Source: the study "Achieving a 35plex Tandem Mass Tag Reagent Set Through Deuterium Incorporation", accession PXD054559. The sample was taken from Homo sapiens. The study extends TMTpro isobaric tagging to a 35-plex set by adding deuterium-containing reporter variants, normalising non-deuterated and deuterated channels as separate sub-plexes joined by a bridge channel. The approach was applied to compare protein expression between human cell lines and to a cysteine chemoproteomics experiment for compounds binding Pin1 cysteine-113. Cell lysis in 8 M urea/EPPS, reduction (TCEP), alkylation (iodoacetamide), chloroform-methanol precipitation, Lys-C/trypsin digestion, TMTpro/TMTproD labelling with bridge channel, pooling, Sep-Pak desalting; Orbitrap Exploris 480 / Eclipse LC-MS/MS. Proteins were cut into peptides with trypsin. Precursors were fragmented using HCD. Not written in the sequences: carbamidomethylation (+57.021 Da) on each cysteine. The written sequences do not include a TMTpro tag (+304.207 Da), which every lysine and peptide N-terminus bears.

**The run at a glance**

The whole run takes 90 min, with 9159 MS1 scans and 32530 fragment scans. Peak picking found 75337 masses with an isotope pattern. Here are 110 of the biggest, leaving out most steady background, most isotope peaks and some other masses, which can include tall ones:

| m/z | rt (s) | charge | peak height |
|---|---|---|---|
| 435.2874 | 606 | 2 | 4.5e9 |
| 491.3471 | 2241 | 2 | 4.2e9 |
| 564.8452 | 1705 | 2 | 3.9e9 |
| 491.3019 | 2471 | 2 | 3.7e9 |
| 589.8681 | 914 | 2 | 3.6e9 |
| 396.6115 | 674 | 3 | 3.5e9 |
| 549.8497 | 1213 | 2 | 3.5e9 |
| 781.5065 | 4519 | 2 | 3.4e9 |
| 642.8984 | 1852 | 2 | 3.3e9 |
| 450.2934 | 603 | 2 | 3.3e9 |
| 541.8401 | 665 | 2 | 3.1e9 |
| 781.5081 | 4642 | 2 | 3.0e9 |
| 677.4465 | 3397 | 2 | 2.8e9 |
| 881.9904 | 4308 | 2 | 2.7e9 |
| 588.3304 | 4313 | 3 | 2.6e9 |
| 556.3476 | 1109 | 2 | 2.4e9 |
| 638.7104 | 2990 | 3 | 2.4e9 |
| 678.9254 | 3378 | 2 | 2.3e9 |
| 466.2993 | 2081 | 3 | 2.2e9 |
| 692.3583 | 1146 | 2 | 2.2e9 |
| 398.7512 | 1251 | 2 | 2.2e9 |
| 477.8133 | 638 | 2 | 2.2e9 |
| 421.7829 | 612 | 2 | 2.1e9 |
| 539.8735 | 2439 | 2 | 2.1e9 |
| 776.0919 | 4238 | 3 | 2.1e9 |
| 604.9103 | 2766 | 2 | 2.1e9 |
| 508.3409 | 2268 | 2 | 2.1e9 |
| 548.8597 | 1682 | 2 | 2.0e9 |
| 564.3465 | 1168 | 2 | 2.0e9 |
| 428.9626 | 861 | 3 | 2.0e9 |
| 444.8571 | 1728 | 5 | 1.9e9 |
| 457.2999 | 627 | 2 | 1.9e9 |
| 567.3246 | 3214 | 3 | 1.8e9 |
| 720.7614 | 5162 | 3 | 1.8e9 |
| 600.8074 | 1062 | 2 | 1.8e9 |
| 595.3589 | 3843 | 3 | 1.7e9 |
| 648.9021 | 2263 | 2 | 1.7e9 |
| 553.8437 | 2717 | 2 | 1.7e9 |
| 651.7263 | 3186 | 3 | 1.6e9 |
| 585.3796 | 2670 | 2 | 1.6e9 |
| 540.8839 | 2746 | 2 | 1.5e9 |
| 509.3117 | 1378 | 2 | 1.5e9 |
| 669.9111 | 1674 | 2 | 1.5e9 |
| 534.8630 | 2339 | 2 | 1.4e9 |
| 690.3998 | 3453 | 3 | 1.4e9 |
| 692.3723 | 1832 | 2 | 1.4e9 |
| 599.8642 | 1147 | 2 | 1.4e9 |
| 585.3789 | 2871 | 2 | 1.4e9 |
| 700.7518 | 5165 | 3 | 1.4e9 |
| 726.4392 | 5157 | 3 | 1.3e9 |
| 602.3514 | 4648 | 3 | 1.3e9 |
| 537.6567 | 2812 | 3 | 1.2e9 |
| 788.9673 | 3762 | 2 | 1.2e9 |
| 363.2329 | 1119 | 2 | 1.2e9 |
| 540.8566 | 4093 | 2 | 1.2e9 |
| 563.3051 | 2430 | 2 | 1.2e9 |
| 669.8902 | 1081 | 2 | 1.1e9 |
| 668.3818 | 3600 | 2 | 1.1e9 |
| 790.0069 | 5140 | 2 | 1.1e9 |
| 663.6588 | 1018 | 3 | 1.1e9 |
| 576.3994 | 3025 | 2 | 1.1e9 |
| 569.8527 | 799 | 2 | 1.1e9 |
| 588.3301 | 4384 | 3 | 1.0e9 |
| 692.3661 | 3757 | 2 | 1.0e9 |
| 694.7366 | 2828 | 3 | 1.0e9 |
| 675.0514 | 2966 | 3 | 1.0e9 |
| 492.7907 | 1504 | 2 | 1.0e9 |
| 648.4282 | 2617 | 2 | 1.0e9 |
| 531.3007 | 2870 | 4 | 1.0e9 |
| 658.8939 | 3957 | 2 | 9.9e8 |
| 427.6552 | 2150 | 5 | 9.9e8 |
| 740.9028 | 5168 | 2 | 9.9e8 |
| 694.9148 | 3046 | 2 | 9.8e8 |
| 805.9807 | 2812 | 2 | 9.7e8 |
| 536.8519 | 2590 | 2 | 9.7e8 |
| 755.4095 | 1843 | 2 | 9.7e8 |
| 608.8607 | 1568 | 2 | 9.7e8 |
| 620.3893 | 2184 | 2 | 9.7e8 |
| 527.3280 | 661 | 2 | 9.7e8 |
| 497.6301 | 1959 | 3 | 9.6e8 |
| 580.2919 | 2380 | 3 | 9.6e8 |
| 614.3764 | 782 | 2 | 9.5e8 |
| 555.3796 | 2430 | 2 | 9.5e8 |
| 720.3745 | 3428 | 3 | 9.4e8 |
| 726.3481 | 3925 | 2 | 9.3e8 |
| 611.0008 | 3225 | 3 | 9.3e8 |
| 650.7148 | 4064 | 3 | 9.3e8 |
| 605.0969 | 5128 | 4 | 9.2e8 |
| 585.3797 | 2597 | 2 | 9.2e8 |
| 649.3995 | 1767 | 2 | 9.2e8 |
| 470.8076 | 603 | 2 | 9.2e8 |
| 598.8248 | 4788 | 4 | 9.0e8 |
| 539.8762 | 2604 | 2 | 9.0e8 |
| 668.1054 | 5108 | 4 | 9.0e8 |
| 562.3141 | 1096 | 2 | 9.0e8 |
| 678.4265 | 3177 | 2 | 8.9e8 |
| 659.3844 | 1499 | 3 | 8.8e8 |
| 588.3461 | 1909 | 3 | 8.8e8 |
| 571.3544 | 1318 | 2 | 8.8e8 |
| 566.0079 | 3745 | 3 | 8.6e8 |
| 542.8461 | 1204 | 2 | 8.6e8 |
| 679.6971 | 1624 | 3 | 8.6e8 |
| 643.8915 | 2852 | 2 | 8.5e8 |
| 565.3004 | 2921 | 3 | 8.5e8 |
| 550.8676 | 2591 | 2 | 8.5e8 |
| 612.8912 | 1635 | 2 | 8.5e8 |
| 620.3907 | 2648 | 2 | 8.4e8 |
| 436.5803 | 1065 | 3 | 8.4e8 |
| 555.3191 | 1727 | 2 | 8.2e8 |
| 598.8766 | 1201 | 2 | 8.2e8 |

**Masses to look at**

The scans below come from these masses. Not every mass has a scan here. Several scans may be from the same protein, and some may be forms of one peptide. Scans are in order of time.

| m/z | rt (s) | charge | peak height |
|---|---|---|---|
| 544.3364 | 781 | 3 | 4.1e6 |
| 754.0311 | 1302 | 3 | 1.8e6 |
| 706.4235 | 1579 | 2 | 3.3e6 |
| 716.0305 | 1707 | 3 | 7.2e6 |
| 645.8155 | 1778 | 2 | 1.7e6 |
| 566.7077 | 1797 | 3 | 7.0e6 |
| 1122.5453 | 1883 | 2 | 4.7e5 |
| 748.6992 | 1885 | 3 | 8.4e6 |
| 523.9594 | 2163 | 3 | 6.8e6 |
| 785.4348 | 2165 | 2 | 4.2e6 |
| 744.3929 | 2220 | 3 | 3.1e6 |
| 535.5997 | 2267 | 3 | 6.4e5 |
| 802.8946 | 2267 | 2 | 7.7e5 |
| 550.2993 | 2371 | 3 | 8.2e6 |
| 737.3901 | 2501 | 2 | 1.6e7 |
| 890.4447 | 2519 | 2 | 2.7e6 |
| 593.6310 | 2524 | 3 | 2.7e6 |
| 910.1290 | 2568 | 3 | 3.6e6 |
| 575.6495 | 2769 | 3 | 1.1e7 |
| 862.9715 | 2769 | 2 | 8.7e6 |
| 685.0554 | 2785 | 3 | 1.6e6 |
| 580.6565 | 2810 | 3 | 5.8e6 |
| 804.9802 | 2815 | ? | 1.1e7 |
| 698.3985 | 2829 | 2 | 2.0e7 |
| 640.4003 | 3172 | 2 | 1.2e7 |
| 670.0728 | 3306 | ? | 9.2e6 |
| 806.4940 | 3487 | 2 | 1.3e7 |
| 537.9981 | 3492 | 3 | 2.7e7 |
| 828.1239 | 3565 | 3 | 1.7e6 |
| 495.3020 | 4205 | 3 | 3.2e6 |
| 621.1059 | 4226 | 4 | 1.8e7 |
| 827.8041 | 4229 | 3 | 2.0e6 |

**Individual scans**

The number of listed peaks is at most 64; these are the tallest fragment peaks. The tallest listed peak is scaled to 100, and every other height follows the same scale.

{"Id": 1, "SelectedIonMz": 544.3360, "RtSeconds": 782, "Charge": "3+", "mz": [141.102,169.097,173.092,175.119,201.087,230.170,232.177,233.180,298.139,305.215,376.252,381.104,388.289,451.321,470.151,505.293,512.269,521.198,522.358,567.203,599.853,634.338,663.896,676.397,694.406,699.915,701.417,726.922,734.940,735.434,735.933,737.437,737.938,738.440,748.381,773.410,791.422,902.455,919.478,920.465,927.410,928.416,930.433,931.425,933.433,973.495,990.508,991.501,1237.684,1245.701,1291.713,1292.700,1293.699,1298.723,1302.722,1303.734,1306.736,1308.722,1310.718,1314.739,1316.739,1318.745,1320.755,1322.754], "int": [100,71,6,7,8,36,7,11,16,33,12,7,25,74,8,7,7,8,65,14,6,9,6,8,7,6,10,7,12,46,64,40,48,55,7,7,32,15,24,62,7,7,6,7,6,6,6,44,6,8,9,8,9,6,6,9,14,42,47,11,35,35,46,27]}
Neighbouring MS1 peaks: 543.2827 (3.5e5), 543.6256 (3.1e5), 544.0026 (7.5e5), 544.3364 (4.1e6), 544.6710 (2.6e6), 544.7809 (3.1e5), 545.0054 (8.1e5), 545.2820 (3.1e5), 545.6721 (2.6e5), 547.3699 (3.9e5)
Best candidate: no peptide assigned

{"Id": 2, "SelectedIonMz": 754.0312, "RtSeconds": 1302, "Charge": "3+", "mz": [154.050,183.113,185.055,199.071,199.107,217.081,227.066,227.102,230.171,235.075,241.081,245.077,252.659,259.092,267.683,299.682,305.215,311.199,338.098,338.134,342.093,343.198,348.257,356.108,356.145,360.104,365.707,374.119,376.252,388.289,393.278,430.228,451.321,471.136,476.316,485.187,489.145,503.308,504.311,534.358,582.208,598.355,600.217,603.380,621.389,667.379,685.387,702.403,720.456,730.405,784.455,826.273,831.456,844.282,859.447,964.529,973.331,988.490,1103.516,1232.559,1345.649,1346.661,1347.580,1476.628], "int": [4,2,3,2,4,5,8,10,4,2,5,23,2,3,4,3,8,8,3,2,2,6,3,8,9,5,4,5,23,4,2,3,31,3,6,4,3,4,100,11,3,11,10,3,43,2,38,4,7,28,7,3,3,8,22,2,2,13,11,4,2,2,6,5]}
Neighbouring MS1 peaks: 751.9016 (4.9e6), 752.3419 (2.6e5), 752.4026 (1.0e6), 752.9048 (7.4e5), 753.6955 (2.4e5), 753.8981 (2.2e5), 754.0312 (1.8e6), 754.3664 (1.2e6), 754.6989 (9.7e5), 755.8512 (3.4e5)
Best candidate: AQPEEEDEDEVSM(+15.99)K - 0.99
From: FK506-binding protein 15 (FKBP15, Q5T1M5)
Peak assignments:
- int PE-CO, 199.107
- int ED-CO, 217.081
- int ED-H2O, 227.066
- int PE, 227.102
- int SM(+15.99), 235.075
- int EE-H2O, 241.081
- int ED, 245.077
- int EE, 259.092
- y2-CH4SO++, 267.683
- y2++, 299.682
- cleaved tag, 305.215
- y3-CH4SO++, 311.199
- int PEE-H2O, 338.134
- int DED-H2O, 342.093
- y3++, 343.198
- a1, 348.257
- int EED-H2O, 356.108
- int PEE, 356.145
- int DED, 360.104
- int EED, 374.119
- b1, 376.252
- y1, 451.321
- a2, 476.316
- int PEEE, 485.187
- int EDED, 489.145
- b2, 504.311
- y2-CH4SO, 534.358
- y2, 598.355
- int PEEED, 600.217
- y3-CH4SO, 621.389
- y3-H2O, 667.379
- y3, 685.387
- y4-CH4SO, 720.456
- b4, 730.405
- y4, 784.455
- a5, 831.456
- b5, 859.447
- y6-CH4SO, 964.529
- b6, 988.490
- b7, 1103.516
- b8, 1232.559
- b9, 1347.580
- b10, 1476.628

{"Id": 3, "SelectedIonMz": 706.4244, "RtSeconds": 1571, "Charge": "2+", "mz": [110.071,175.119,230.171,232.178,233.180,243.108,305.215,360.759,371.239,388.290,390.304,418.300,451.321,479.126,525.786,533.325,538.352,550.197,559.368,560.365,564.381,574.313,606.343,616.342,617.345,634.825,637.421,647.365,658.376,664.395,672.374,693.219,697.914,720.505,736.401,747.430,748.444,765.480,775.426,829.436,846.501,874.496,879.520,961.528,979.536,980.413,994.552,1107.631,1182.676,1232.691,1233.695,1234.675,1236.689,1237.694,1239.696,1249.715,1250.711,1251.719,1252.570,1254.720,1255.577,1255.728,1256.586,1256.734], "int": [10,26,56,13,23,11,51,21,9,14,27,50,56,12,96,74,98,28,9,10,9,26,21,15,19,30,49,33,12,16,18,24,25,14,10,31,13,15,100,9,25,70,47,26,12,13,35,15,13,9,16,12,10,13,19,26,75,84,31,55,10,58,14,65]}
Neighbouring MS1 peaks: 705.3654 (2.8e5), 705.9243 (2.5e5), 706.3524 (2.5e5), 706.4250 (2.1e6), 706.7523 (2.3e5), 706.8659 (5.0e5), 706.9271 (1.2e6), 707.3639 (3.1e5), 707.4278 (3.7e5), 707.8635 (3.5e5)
Best candidate: LDNQVSK - 0.99
From: Afadin- and alpha-actinin-binding protein (SSX2IP, Q9Y2D8)
Peak assignments:
- cleaved tag, 305.215
- a1, 390.304
- b1, 418.300
- y1, 451.321
- b2, 533.325
- y2, 538.352
- y3, 637.421
- b3, 647.365
- precursor-NH3++, 697.914
- a4, 747.430
- y4, 765.480
- b4, 775.426
- a5, 846.501
- b5, 874.496
- y5, 879.520
- b6, 961.528
- y6, 994.552

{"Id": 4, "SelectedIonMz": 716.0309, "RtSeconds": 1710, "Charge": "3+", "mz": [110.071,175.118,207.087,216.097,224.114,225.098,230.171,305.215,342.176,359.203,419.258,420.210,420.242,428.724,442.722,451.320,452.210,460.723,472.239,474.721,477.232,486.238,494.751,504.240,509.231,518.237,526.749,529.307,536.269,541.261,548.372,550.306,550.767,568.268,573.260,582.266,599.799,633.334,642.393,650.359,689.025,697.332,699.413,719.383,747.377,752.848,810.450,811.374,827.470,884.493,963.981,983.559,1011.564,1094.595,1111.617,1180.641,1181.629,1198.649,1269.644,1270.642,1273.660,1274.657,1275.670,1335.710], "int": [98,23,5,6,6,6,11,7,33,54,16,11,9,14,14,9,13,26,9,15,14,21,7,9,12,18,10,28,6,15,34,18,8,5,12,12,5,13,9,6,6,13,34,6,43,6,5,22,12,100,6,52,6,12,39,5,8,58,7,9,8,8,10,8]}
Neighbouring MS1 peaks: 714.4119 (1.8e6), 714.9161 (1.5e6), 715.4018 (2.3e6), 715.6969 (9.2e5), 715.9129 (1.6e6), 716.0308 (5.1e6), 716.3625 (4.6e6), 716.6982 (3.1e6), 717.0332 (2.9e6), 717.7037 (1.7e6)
Best candidate: NMM(+15.99)NHSQVGQGIGIPSR - 0.95; else NM(+15.99)MNHSQVGQGIGIPSR - 0.05
From: CCR4-NOT transcription complex subunit 2 (CNOT2, Q9NZN8)
Peak assignments, assuming the first:
- immonium H, 110.071
- y1, 175.118
- int HS-H2O, 207.087
- int SQ, 216.097
- int HS, 225.098
- cleaved tag, 305.215
- y3-NH3, 342.176
- y3, 359.203
- b1, 419.258
- b5++, 474.721
- b6-H2O++, 509.231
- b6++, 518.237
- y5, 529.307
- b7-H2O++, 573.260
- b7++, 582.266
- b3-CH4SO, 633.334
- y6, 642.393
- b3, 697.332
- y7, 699.413
- b4-CH4SO, 747.377
- b11++, 752.848
- y8-NH3, 810.450
- b4, 811.374
- y8, 827.470
- y9, 884.493
- y10, 983.559
- y11-NH3, 1094.595
- y11, 1111.617
- y12-H2O, 1180.641
- y12-NH3, 1181.629
- y12, 1198.649
- y13, 1335.710

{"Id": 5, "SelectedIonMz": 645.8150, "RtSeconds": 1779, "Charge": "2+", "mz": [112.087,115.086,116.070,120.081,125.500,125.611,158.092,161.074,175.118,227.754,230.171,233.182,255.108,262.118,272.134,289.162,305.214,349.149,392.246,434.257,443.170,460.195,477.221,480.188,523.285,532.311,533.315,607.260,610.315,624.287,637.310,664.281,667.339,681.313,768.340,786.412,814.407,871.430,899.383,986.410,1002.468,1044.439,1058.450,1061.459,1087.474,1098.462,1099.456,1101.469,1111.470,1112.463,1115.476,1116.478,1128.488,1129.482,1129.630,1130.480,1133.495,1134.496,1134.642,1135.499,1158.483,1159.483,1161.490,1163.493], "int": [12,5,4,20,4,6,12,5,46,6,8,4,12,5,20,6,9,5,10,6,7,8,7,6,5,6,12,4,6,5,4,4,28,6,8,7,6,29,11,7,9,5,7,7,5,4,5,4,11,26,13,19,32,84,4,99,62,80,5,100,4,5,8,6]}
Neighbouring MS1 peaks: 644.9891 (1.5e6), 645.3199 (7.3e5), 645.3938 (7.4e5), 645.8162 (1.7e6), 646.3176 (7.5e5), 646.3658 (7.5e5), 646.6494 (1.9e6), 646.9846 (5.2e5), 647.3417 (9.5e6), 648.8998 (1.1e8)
Best candidate: SMSGFGMNR - 0.99
From: CCR4-NOT transcription complex subunit 2 (CNOT2, Q9NZN8)
Peak assignments:
- immonium R-NH3, 112.087
- immonium F, 120.081
- y1-NH3, 158.092
- y1, 175.118
- int GFG, 262.118
- y2-NH3, 272.134
- y2, 289.162
- cleaved tag, 305.214
- int SGFG, 349.149
- b1, 392.246
- y4-NH3, 460.195
- y4, 477.221
- b2, 523.285
- y5-NH3, 607.260
- b3, 610.315
- y5, 624.287
- y6-NH3, 664.281
- b4, 667.339
- y6, 681.313
- y7, 768.340
- a5, 786.412
- b5, 814.407
- b6, 871.430
- y8, 899.383
- b7, 1002.468

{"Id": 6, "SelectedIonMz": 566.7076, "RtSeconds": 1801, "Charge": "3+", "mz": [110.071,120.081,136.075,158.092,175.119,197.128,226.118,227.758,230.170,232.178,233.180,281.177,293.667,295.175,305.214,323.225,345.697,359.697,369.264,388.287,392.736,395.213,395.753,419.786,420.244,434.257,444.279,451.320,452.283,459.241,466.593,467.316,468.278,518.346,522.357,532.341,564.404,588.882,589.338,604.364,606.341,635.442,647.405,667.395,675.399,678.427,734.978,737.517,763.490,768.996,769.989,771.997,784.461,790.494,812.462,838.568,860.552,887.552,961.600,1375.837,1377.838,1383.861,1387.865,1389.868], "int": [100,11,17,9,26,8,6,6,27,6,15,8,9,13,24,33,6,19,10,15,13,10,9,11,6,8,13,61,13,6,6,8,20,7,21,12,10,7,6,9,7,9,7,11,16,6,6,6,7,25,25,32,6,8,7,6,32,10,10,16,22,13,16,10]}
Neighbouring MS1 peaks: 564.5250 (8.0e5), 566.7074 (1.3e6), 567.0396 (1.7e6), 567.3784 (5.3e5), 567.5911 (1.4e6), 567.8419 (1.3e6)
Best candidate: KTPQLAK - 0.99
From: HAUS augmin-like complex subunit 8 (HAUS8, Q9BT25)
Peak assignments:
- cleaved tag, 305.214
- b1++, 369.264
- b2++, 419.786
- y1, 451.320
- y2, 522.357
- b4++, 532.341
- b5++, 588.882
- y3, 635.442
- b1, 737.517
- b2, 838.568
- y5, 860.552
- y6, 961.600

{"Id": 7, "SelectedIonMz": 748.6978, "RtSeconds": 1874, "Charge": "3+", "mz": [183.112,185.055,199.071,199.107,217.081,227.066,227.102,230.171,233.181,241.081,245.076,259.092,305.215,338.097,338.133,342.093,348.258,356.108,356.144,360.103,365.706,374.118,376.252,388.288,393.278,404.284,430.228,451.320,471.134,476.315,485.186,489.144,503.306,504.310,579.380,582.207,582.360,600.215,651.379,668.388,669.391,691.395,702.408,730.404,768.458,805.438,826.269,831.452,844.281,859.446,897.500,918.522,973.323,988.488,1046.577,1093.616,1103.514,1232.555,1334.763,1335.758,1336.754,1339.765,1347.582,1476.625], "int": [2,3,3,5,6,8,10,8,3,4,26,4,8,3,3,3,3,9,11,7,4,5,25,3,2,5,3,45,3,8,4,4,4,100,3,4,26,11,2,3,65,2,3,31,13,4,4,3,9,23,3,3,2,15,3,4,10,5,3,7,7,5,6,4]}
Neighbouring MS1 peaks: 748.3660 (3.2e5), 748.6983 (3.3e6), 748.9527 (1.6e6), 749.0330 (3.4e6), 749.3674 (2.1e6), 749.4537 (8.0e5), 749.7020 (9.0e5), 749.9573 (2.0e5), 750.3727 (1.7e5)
Compared with scan 2, the neutral mass is about 16.00 Da lighter. Shared peaks include scan 2's b4, b5, b6, b7, b8, b9, b10 and y1. Shifted by that mass: scan 2's y2 to 582.360, y3 to 669.391, y4 to 768.458.
Best candidate: AQPEEEDEDEVSMK - 0.99
From: FK506-binding protein 15 (FKBP15, Q5T1M5)
Peak assignments:
- int PE-CO, 199.107
- int ED-CO, 217.081
- int ED-H2O, 227.066
- int PE, 227.102
- int EE-H2O, 241.081
- int ED, 245.076
- int EE, 259.092
- cleaved tag, 305.215
- int PEE-H2O, 338.133
- int DED-H2O, 342.093
- a1, 348.258
- int EED-H2O, 356.108
- int PEE, 356.144
- int DED, 360.103
- int EED, 374.118
- b1, 376.252
- y1, 451.320
- a2, 476.315
- int PEEE, 485.186
- int EDED, 489.144
- b2, 504.310
- y2, 582.360
- int PEEED, 600.215
- y3-H2O, 651.379
- y3, 669.391
- a4, 702.408
- b4, 730.404
- y4, 768.458
- a5, 831.452
- b5, 859.446
- y5, 897.500
- b6, 988.488
- b7, 1103.514
- b8, 1232.555
- b9, 1347.582
- b10, 1476.625

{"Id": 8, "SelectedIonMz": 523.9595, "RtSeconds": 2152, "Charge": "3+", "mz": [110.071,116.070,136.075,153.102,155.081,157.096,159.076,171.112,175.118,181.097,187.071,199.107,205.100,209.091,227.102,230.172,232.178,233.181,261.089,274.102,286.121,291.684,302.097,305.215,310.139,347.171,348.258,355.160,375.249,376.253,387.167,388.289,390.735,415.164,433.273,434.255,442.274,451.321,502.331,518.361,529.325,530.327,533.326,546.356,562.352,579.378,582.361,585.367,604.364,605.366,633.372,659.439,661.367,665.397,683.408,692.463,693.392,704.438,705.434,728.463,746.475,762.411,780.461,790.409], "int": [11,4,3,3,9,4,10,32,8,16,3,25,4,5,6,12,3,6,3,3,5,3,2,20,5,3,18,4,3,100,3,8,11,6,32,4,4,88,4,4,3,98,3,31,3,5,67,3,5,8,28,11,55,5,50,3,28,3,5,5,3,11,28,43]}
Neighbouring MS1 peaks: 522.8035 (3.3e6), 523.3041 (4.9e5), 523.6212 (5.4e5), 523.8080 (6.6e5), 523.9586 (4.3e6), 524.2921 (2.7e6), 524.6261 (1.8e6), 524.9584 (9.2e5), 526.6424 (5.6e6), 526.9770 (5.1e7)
Best candidate: APGMEPTMK - 0.99
From: CCR4-NOT transcription complex subunit 2 (CNOT2, Q9NZN8)
Peak assignments:
- int PG, 155.081
- int PT-CO, 171.112
- int PT-H2O, 181.097
- int PT, 199.107
- int EP-H2O, 209.091
- int EP, 227.102
- int ME, 261.089
- int PGM, 286.121
- y2++, 291.684
- cleaved tag, 305.215
- a1, 348.258
- b1, 376.253
- y4++, 390.735
- int PGME, 415.164
- y1, 451.321
- a3, 502.331
- b3, 530.327
- y2, 582.361
- a4, 633.372
- b4, 661.367
- y3-H2O, 665.397
- y3, 683.408
- a5, 762.411
- y4, 780.461
- b5, 790.409

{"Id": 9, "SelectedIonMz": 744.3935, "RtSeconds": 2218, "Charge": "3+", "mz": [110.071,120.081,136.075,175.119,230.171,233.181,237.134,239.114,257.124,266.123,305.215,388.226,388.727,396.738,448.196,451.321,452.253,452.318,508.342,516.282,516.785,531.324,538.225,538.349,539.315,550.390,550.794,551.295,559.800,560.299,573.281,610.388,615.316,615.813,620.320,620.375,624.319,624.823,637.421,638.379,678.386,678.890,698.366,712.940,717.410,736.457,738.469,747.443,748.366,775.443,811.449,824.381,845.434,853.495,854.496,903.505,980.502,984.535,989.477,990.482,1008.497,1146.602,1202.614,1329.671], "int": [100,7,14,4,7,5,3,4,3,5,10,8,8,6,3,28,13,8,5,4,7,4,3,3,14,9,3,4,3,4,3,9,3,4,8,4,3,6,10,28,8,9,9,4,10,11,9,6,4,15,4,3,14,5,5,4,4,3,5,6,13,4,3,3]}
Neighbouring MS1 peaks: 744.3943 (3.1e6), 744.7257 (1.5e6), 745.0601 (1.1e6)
Best candidate: FSVHQQSEMDTSVK - 0.99
From: Integrin alpha-V (ITGAV, P06756)
Peak assignments:
- immonium H, 110.071
- immonium F, 120.081
- int VH, 237.134
- int QQ, 257.124
- int HQ, 266.123
- cleaved tag, 305.215
- b4++, 388.226
- b4++ iso1, 388.727
- y1, 451.321
- b5++, 452.253
- b6++, 516.282
- b2, 539.315
- y2, 550.390
- b7-H2O++, 550.794
- b7++, 559.800
- b7++ iso1, 560.299
- a3, 610.388
- b8-H2O++, 615.316
- b8-NH3++, 615.813
- b3-H2O, 620.375
- b8++, 624.319
- y3, 637.421
- b3, 638.379
- y4, 738.469
- a4, 747.443
- b4, 775.443
- y5, 853.495
- y5 iso1, 854.496
- b5, 903.505
- y6, 984.535

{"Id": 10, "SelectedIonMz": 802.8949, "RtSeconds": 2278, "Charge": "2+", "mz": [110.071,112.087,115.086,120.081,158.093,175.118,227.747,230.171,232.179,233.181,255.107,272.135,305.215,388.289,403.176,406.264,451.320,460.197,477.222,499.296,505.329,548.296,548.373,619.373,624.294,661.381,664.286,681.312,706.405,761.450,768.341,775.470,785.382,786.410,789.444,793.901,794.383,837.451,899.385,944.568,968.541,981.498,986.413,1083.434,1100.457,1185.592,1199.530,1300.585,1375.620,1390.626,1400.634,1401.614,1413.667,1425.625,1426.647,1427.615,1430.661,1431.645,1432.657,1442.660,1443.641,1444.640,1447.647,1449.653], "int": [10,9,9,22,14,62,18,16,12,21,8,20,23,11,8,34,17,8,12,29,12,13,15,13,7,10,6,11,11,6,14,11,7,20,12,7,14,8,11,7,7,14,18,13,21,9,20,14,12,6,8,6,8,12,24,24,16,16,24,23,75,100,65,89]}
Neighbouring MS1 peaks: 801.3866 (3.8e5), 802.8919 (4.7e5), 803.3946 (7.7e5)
Relative to scan 5, this peptide measures about 314.16 Da heavier. The peaks in common include scan 5's y1, y4, y5, y6, y7 and y8. Moved by the same mass: scan 5's b1 to 706.405 (b4 here), b2 to 837.451 (b5 here), b4 to 981.498 (b7 here), b6 to 1185.592 (b9 here).
Best candidate: TVNSMSGFGMNR - 0.99
From: CCR4-NOT transcription complex subunit 2 (CNOT2, Q9NZN8)
Peak assignments:
- immonium R-NH3, 112.087
- immonium F, 120.081
- y1-NH3, 158.093
- y1, 175.118
- y2-NH3, 272.135
- cleaved tag, 305.215
- y3-NH3, 403.176
- b1, 406.264
- y4-NH3, 460.197
- y4, 477.222
- b2, 505.329
- b3, 619.373
- y5, 624.294
- y6-NH3, 664.286
- y6, 681.312
- b4, 706.405
- y7, 768.341
- precursor-H2O++, 793.901
- precursor-NH3++, 794.383
- b5, 837.451
- y8, 899.385
- b7, 981.498
- y9, 986.413
- y10-NH3, 1083.434
- y10, 1100.457
- b9, 1185.592
- y11, 1199.530
- b11, 1430.661

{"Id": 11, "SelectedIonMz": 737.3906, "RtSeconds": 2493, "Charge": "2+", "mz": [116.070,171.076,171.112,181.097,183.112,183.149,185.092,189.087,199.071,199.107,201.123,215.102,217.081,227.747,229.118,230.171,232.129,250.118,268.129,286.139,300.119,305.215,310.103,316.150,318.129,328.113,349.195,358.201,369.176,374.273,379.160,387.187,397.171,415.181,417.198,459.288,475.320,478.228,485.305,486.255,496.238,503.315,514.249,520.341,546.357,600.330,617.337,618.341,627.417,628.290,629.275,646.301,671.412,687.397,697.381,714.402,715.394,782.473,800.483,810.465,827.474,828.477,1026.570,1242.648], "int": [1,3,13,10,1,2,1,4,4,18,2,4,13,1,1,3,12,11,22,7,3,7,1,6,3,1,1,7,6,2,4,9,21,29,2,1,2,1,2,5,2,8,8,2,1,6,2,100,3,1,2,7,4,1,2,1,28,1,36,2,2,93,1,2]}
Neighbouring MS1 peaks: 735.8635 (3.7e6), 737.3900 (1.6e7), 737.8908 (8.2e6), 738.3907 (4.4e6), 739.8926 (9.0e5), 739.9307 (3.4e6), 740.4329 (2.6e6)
Best candidate: no reliable match

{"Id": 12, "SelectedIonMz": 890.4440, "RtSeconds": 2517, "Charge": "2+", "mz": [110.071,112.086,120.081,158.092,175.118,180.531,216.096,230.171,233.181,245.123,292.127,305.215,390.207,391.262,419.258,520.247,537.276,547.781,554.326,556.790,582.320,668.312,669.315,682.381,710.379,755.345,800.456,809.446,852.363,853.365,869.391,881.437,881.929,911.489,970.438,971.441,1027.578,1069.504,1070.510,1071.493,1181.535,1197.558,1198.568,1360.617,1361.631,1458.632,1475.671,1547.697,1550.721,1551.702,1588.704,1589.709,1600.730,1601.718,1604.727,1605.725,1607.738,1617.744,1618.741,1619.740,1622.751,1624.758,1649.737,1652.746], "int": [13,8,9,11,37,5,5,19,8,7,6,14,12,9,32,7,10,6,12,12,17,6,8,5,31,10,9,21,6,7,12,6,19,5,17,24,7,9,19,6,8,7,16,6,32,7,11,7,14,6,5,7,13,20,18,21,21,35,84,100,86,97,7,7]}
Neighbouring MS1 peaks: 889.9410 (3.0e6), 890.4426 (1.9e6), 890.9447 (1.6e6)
Best candidate: NYQVTNSMFGASR selected as M+1 - 0.99
From: CCR4-NOT transcription complex subunit 2 (CNOT2, Q9NZN8)
Peak assignments:
- immonium R-NH3, 112.086
- immonium F, 120.081
- y1-NH3, 158.092
- y1, 175.118
- int GAS, 216.096
- y2-NH3, 245.123
- cleaved tag, 305.215
- y4, 390.207
- a1, 391.262
- b1, 419.258
- y5-NH3, 520.247
- y5, 537.276
- a2, 554.326
- b2, 582.320
- y6, 668.312
- y6 iso1, 669.315
- a3, 682.381
- b3, 710.379
- y7, 755.345
- b4, 809.446
- y8-NH3, 852.363
- y8-NH3 iso1, 853.365
- y8, 869.391
- precursor-NH3++, 881.437
- y9, 970.438
- y9 iso1, 971.441
- y10, 1069.504
- y10 iso1, 1070.510
- y11, 1197.558
- y11 iso1, 1198.568
- y12, 1360.617
- y12 iso1, 1361.631

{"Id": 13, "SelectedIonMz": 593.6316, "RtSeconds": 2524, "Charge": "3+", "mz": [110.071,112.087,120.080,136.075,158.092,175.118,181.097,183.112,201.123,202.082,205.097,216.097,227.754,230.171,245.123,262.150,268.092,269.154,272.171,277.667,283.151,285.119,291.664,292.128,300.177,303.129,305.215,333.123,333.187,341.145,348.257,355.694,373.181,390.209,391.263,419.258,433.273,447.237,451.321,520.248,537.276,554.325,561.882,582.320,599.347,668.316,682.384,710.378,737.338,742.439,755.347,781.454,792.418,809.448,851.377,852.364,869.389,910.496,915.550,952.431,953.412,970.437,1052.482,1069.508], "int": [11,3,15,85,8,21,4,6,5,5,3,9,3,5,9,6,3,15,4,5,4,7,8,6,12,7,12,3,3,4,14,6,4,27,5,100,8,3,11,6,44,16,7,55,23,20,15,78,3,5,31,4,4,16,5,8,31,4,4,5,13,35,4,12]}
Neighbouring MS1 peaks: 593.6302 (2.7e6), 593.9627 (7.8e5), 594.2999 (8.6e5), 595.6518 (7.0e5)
Best candidate: NYQVTNSMFGASR - 0.99
From: CCR4-NOT transcription complex subunit 2 (CNOT2, Q9NZN8)
Peak assignments:
- immonium R-NH3, 112.087
- immonium F, 120.080
- immonium Y, 136.075
- y1-NH3, 158.092
- y1, 175.118
- int VT-H2O, 183.112
- int VT, 201.123
- int NS, 202.082
- int FG, 205.097
- int TN, 216.097
- y2-NH3, 245.123
- y2, 262.150
- int TNS-H2O, 285.119
- int YQ, 292.128
- int TNS, 303.129
- cleaved tag, 305.215
- int NSM, 333.123
- y3, 333.187
- y4-NH3, 373.181
- y4, 390.209
- a1, 391.263
- b1, 419.258
- y5-NH3, 520.248
- y5, 537.276
- a2, 554.325
- b2, 582.320
- y6, 668.316
- a3, 682.384
- b3, 710.378
- y7-H2O, 737.338
- y7, 755.347
- a4, 781.454
- b4-NH3, 792.418
- b4, 809.448
- y8-H2O, 851.377
- y8-NH3, 852.364
- y8, 869.389
- b5, 910.496
- y9-H2O, 952.431
- y9-NH3, 953.412
- y9, 970.437
- y10-NH3, 1052.482
- y10, 1069.508

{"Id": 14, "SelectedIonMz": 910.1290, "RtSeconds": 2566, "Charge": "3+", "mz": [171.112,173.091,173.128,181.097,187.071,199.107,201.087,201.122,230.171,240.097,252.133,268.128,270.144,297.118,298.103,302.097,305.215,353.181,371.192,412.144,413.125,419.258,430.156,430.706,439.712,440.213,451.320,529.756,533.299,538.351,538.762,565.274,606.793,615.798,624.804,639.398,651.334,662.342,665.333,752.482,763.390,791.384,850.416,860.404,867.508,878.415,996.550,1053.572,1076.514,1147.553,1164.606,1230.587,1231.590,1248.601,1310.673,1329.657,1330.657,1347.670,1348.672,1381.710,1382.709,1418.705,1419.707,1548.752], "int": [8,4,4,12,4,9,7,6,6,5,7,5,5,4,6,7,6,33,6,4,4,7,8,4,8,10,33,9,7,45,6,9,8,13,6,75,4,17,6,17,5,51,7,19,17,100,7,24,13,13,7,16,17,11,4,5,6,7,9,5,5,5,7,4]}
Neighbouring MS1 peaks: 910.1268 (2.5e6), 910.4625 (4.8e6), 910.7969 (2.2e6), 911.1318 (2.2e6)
Best candidate: NNEESPTATVAEQGEDITSK - 0.99
From: Peptidyl-prolyl cis-trans isomerase FKBP5 (FKBP5, Q13451)
Peak assignments:
- int VA, 171.112
- int TA, 173.091
- int TV-CO, 173.128
- int PT-H2O, 181.097
- int GE, 187.071
- int PT, 199.107
- int AE, 201.087
- int TV, 201.122
- int PTA-H2O, 252.133
- int PTA, 270.144
- int GED, 302.097
- cleaved tag, 305.215
- int PTAT, 371.192
- b1, 419.258
- int QGED, 430.156
- y1, 451.320
- b2, 533.299
- y2, 538.351
- y3, 639.398
- b3, 662.342
- y4, 752.482
- a4, 763.390
- b4, 791.384
- a5, 850.416
- b5-H2O, 860.404
- y5, 867.508
- b5, 878.415
- y6, 996.550
- y7, 1053.572
- b7, 1076.514
- b8, 1147.553
- y8-NH3, 1164.606
- b9-H2O, 1230.587
- b9-H2O iso1, 1231.590
- b9, 1248.601
- y9, 1310.673
- b10-H2O, 1329.657
- b10-H2O iso1, 1330.657
- b10, 1347.670
- b10 iso1, 1348.672
- y10, 1381.710
- y10 iso1, 1382.709
- b11, 1418.705
- b11 iso1, 1419.707

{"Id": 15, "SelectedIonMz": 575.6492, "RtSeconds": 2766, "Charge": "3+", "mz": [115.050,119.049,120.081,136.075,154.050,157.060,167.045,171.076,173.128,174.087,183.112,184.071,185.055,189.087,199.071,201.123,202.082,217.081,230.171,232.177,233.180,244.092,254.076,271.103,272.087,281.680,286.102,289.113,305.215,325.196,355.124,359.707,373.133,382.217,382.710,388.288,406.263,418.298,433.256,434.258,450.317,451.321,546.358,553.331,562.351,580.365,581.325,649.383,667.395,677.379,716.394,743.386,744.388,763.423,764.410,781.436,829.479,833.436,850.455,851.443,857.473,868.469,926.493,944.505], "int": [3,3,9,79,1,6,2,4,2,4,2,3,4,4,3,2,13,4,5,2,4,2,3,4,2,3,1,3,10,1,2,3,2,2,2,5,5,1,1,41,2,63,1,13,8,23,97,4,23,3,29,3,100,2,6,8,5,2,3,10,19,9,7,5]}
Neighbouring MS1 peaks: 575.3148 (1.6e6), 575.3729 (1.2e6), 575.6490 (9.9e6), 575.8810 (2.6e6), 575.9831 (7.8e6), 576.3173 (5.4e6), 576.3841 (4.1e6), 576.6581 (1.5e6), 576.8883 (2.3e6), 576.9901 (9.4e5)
Best candidate: EFYLSNSEK - 0.99
From: Palmitoyltransferase ZDHHC20 (ZDHHC20, Q5W0Z9)
Peak assignments:
- immonium F, 120.081
- immonium Y, 136.075
- int LS-CO, 173.128
- int SN-CO, 174.087
- int LS-H2O, 183.112
- int SN-H2O, 184.071
- int SE-CO, 189.087
- int SE-H2O, 199.071
- int LS, 201.123
- int SN, 202.082
- int SE, 217.081
- int SNS-H2O, 271.103
- y2-H2O++, 281.680
- int SNS, 289.113
- cleaved tag, 305.215
- y3-H2O++, 325.196
- y4-H2O++, 382.217
- y4-NH3++, 382.710
- a1, 406.263
- b1, 434.258
- y1, 451.321
- a2, 553.331
- y2-H2O, 562.351
- y2, 580.365
- b2, 581.325
- y3-H2O, 649.383
- y3, 667.395
- a3, 716.394
- b3, 744.388
- y4-H2O, 763.423
- y4-NH3, 764.410
- y4, 781.436
- a4, 829.479
- y5-H2O, 850.455
- y5-NH3, 851.443
- b4, 857.473
- y5, 868.469
- b5-H2O, 926.493
- b5, 944.505

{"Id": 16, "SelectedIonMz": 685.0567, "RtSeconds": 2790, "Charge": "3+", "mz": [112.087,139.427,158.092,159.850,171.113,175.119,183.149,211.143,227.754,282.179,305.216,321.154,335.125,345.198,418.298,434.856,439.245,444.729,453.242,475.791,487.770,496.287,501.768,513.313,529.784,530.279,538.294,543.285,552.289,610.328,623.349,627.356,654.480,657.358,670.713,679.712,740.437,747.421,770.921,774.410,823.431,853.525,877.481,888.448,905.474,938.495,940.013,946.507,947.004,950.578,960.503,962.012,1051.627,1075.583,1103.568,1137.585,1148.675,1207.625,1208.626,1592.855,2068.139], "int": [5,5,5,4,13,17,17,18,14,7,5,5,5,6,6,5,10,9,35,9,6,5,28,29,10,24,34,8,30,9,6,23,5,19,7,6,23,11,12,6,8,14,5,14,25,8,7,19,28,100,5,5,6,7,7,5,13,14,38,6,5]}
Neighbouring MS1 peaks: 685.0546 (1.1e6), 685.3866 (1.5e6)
Best candidate: REGSGNPTPLINPLAGR - 0.99
From: CCR4-NOT transcription complex subunit 2 (CNOT2, Q9NZN8)
Peak assignments:
- immonium R-NH3, 112.087
- y1-NH3, 158.092
- y1, 175.119
- int PL-CO, 183.149
- int PL, 211.143
- int PLA, 282.179
- cleaved tag, 305.216
- b6-NH3++, 444.729
- b6++, 453.242
- y9++, 475.791
- y5-NH3, 496.287
- b7++, 501.768
- y5, 513.313
- b8-H2O++, 543.285
- b8++, 552.289
- y6-NH3, 610.328
- y12-NH3++, 623.349
- y6, 627.356
- b10++, 657.358
- y7, 740.437
- b12++, 770.921
- b5-NH3, 774.410
- y8, 853.525
- a6, 877.481
- b6-NH3, 888.448
- b6, 905.474
- b16++, 940.013
- y9, 950.578
- y10, 1051.627
- a8, 1075.583
- b8, 1103.568
- y11, 1148.675

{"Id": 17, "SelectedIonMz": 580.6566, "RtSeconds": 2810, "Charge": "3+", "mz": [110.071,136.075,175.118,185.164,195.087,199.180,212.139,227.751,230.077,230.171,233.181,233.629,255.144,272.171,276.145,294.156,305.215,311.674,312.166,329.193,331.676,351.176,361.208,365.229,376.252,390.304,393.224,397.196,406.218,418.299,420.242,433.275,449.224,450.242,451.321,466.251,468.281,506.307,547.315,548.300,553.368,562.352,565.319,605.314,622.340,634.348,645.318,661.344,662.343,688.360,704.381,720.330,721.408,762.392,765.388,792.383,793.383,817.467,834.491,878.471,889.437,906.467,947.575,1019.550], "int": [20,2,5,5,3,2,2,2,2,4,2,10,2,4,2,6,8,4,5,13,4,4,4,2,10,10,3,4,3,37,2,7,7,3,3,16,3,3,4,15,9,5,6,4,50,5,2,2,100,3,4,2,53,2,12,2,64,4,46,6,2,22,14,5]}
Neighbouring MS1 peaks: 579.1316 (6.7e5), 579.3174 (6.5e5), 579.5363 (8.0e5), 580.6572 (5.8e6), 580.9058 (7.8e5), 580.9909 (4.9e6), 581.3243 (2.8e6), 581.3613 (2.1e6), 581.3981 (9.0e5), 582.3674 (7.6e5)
Best candidate: DLSTLLTMFGLPQ - 0.80; else another sequence or form - 0.20
From: Peroxisomal targeting signal 1 receptor (PEX5, P50542), if the peptide is right
Peak assignments:
- cleaved tag, 305.215
- b1, 420.242
- int MFGL, 449.224
- b4, 721.408
- b5, 834.491
- b6, 947.575

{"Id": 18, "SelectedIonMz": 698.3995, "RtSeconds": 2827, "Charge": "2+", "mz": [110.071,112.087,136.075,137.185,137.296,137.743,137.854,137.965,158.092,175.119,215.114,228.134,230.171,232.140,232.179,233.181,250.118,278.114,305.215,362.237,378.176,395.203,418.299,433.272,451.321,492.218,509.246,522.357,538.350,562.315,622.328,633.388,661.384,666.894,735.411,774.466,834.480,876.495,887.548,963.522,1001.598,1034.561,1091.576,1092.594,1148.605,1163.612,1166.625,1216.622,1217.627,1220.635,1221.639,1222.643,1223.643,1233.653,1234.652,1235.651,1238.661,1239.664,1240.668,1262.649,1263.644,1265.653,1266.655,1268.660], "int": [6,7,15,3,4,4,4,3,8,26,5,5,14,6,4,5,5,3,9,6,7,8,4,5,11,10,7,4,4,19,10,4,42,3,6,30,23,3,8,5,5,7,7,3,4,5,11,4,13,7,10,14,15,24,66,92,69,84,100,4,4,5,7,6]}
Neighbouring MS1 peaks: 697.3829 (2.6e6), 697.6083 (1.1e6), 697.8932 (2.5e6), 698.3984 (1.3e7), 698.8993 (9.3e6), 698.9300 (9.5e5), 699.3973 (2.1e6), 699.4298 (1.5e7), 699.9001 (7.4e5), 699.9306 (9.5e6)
Best candidate: GAEVILNYGR - 0.99
From: Protein YAE1 homolog (YAE1, Q9NRH1)
Peak assignments:
- immonium R-NH3, 112.087
- immonium Y, 136.075
- y1-NH3, 158.092
- y1, 175.119
- y2-NH3, 215.114
- y2, 232.140
- cleaved tag, 305.215
- b1, 362.237
- y3-NH3, 378.176
- y3, 395.203
- b2, 433.272
- y4-NH3, 492.218
- y4, 509.246
- b3, 562.315
- y5, 622.328
- a4, 633.388
- b4, 661.384
- y6, 735.411
- b5, 774.466
- y7, 834.480
- b6, 887.548
- y8, 963.522
- b7, 1001.598
- y9, 1034.561

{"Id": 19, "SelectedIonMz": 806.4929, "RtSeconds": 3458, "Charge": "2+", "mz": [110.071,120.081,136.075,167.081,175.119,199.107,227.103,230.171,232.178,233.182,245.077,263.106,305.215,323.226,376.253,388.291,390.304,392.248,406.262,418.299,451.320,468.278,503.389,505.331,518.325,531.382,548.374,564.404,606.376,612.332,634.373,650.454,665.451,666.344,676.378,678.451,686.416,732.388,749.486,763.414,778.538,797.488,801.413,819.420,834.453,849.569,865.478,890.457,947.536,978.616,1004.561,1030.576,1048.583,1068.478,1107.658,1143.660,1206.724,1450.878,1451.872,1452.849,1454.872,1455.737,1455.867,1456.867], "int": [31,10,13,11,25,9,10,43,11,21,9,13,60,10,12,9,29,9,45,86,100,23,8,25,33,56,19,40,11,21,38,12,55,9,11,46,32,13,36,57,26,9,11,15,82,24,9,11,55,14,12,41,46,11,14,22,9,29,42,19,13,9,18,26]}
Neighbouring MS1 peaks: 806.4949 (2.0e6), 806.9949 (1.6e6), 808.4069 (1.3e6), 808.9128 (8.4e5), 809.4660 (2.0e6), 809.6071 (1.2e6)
Best candidate: TVEEALTIK - 0.99
From: Iron-sulfur cluster assembly enzyme ISCU (ISCU, Q9H1K1)
Peak assignments:
- cleaved tag, 305.215
- b1, 406.262
- y1, 451.320
- b2, 505.331
- y2, 564.404
- a3, 606.376
- b3, 634.373
- y3, 665.451
- b4, 763.414
- y4, 778.538
- precursor-H2O++, 797.488
- b5, 834.453
- y5, 849.569
- b6, 947.536
- y6, 978.616
- b7-H2O, 1030.576
- b7, 1048.583
- y7, 1107.658
- b8-H2O, 1143.660
- y8, 1206.724

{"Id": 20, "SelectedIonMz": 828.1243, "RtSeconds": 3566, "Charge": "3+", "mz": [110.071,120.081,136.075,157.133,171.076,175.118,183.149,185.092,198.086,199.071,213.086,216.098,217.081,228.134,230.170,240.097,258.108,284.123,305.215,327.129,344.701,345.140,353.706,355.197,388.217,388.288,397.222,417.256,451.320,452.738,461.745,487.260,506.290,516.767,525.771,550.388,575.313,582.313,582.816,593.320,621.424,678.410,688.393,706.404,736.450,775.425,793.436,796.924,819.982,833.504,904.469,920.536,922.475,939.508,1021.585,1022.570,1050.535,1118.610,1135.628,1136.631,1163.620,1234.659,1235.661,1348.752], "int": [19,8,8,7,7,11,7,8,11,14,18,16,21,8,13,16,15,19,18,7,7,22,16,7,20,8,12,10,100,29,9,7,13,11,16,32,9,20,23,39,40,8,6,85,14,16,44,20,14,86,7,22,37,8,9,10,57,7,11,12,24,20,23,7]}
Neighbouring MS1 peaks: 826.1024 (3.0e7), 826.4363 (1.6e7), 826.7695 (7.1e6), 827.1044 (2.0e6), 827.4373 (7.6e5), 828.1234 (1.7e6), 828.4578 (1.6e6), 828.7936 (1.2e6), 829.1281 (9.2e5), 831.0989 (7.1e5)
Best candidate: SNSLSEQLAINTSPDAVK - 0.99
From: FK506-binding protein 15 (FKBP15, Q5T1M5)
Peak assignments:
- int SP, 185.092
- int NT-H2O, 198.086
- int SE-H2O, 199.071
- int PD, 213.086
- int NT, 216.098
- int SE, 217.081
- int IN, 228.134
- int EQ-H2O, 240.097
- int EQ, 258.108
- int PDA, 284.123
- cleaved tag, 305.215
- int SEQ-H2O, 327.129
- int SEQ, 345.140
- y5++, 417.256
- y1, 451.320
- b2, 506.290
- y2, 550.388
- b3-H2O, 575.313
- b3, 593.320
- y3, 621.424
- a4, 678.410
- b4-H2O, 688.393
- b4, 706.404
- y4, 736.450
- b5-H2O, 775.425
- b5, 793.436
- y5, 833.504
- b6-H2O, 904.469
- y6, 920.536
- b6, 922.475
- y7, 1021.585
- b7, 1050.535
- y8, 1135.628
- y8 iso1, 1136.631
- b8, 1163.620
- b9, 1234.659
- b9 iso1, 1235.661

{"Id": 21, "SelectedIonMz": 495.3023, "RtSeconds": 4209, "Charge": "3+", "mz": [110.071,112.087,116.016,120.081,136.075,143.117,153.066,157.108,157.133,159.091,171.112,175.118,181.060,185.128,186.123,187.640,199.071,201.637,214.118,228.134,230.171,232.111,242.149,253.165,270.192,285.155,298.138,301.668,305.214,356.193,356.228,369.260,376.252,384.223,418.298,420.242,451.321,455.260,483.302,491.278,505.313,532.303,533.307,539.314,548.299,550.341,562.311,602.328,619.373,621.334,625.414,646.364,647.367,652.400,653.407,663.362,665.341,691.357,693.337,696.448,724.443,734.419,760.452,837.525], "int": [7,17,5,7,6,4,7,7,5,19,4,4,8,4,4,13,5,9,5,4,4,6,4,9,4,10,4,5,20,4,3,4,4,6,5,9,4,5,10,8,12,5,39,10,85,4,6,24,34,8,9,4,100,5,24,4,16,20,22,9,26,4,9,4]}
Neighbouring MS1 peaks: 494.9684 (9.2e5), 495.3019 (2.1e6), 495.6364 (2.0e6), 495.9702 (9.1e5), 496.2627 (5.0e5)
Best candidate: no confident match

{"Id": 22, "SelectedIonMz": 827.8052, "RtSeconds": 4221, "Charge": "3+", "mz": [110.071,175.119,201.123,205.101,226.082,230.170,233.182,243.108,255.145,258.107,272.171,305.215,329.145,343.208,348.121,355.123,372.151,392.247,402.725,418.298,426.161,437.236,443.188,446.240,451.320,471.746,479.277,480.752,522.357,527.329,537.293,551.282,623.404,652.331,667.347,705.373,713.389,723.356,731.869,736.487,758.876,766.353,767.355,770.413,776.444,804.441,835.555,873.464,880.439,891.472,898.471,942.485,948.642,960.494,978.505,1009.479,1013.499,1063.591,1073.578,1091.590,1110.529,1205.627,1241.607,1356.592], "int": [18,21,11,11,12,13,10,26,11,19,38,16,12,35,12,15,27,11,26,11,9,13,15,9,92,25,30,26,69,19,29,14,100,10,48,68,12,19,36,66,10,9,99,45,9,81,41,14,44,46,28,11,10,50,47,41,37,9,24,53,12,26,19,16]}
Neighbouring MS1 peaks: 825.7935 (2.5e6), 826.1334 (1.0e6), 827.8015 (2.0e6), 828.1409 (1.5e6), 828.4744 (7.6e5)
Best candidate: SSPEVSSINQEALVLTAK - 0.99
From: Chromatin accessibility complex protein 1 (CHRAC1, Q9NRG0)
Peak assignments:
- int SI, 201.123
- int NQ, 243.108
- int QE, 258.107
- cleaved tag, 305.215
- int QEA, 329.145
- int NQE, 372.151
- b1, 392.247
- int NQEA, 443.188
- y1, 451.320
- b2, 479.277
- y2, 522.357
- y3, 623.404
- b4, 705.373
- y4, 736.487
- a5, 776.444
- b5, 804.441
- y5, 835.555
- b6-H2O, 873.464
- b6, 891.472
- y6, 948.642
- b7-H2O, 960.494
- b7, 978.505
- a8, 1063.591
- b8-H2O, 1073.578
- b8, 1091.590
- b9, 1205.627

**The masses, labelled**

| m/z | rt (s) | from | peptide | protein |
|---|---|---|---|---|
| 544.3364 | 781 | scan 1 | unknown | - |
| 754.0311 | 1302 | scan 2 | AQPEEEDEDEVSM(+15.99)K | FKBP15 |
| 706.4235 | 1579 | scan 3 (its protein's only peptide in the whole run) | LDNQVSK | SSX2IP (rests on one peptide) |
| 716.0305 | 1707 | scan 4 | NMM(+15.99)NHSQVGQGIGIPSR (site uncertain) | CNOT2 |
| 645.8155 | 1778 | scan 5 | SMSGFGMNR | CNOT2 |
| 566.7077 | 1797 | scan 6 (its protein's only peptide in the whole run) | KTPQLAK | HAUS8 (rests on one peptide) |
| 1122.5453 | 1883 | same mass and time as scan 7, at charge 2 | AQPEEEDEDEVSMK | FKBP15 |
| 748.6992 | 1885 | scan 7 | AQPEEEDEDEVSMK | FKBP15 |
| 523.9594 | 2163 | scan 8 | APGMEPTMK | CNOT2 |
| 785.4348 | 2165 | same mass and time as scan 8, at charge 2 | APGMEPTMK | CNOT2 |
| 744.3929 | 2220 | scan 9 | FSVHQQSEMDTSVK | ITGAV |
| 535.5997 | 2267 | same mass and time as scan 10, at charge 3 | TVNSMSGFGMNR | CNOT2 |
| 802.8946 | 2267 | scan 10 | TVNSMSGFGMNR | CNOT2 |
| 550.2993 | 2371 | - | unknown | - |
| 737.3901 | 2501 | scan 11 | unknown | - |
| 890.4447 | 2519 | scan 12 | NYQVTNSMFGASR selected as M+1 | CNOT2 |
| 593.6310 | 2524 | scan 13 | NYQVTNSMFGASR | CNOT2 |
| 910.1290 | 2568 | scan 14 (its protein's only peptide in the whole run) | NNEESPTATVAEQGEDITSK | FKBP5 (rests on one peptide) |
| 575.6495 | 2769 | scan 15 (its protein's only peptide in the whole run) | EFYLSNSEK | ZDHHC20 (rests on one peptide) |
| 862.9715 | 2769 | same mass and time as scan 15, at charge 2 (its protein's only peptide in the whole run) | EFYLSNSEK | ZDHHC20 (rests on one peptide) |
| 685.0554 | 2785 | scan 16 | REGSGNPTPLINPLAGR | CNOT2 |
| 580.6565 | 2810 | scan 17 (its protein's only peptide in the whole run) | DLSTLLTMFGLPQ (uncertain) | PEX5, if the peptide is right (rests on one peptide) |
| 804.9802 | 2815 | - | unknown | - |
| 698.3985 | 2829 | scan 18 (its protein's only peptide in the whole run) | GAEVILNYGR | YAE1 (rests on one peptide) |
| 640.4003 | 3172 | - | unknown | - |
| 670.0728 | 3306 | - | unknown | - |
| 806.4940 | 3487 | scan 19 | TVEEALTIK | ISCU |
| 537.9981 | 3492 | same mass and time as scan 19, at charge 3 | TVEEALTIK | ISCU |
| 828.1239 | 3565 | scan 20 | SNSLSEQLAINTSPDAVK | FKBP15 |
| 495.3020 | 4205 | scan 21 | unknown | - |
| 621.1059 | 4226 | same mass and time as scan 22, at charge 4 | SSPEVSSINQEALVLTAK | CHRAC1 |
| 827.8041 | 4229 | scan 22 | SSPEVSSINQEALVLTAK | CHRAC1 |

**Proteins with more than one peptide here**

- Scans 2, 7 and 20: 2 peptides of FK506-binding protein 15 (FKBP15, Q5T1M5). These scans cover residues 344-361 and 1184-1197 of its 1219 residues.
- Scans 4, 5, 8, 10, 12, 13 and 16: 6 peptides of CCR4-NOT transcription complex subunit 2 (CNOT2, Q9NZN8). These scans cover residues 14-26, 138-154, 187-198, 239-255 and 482-490 of its 540 residues.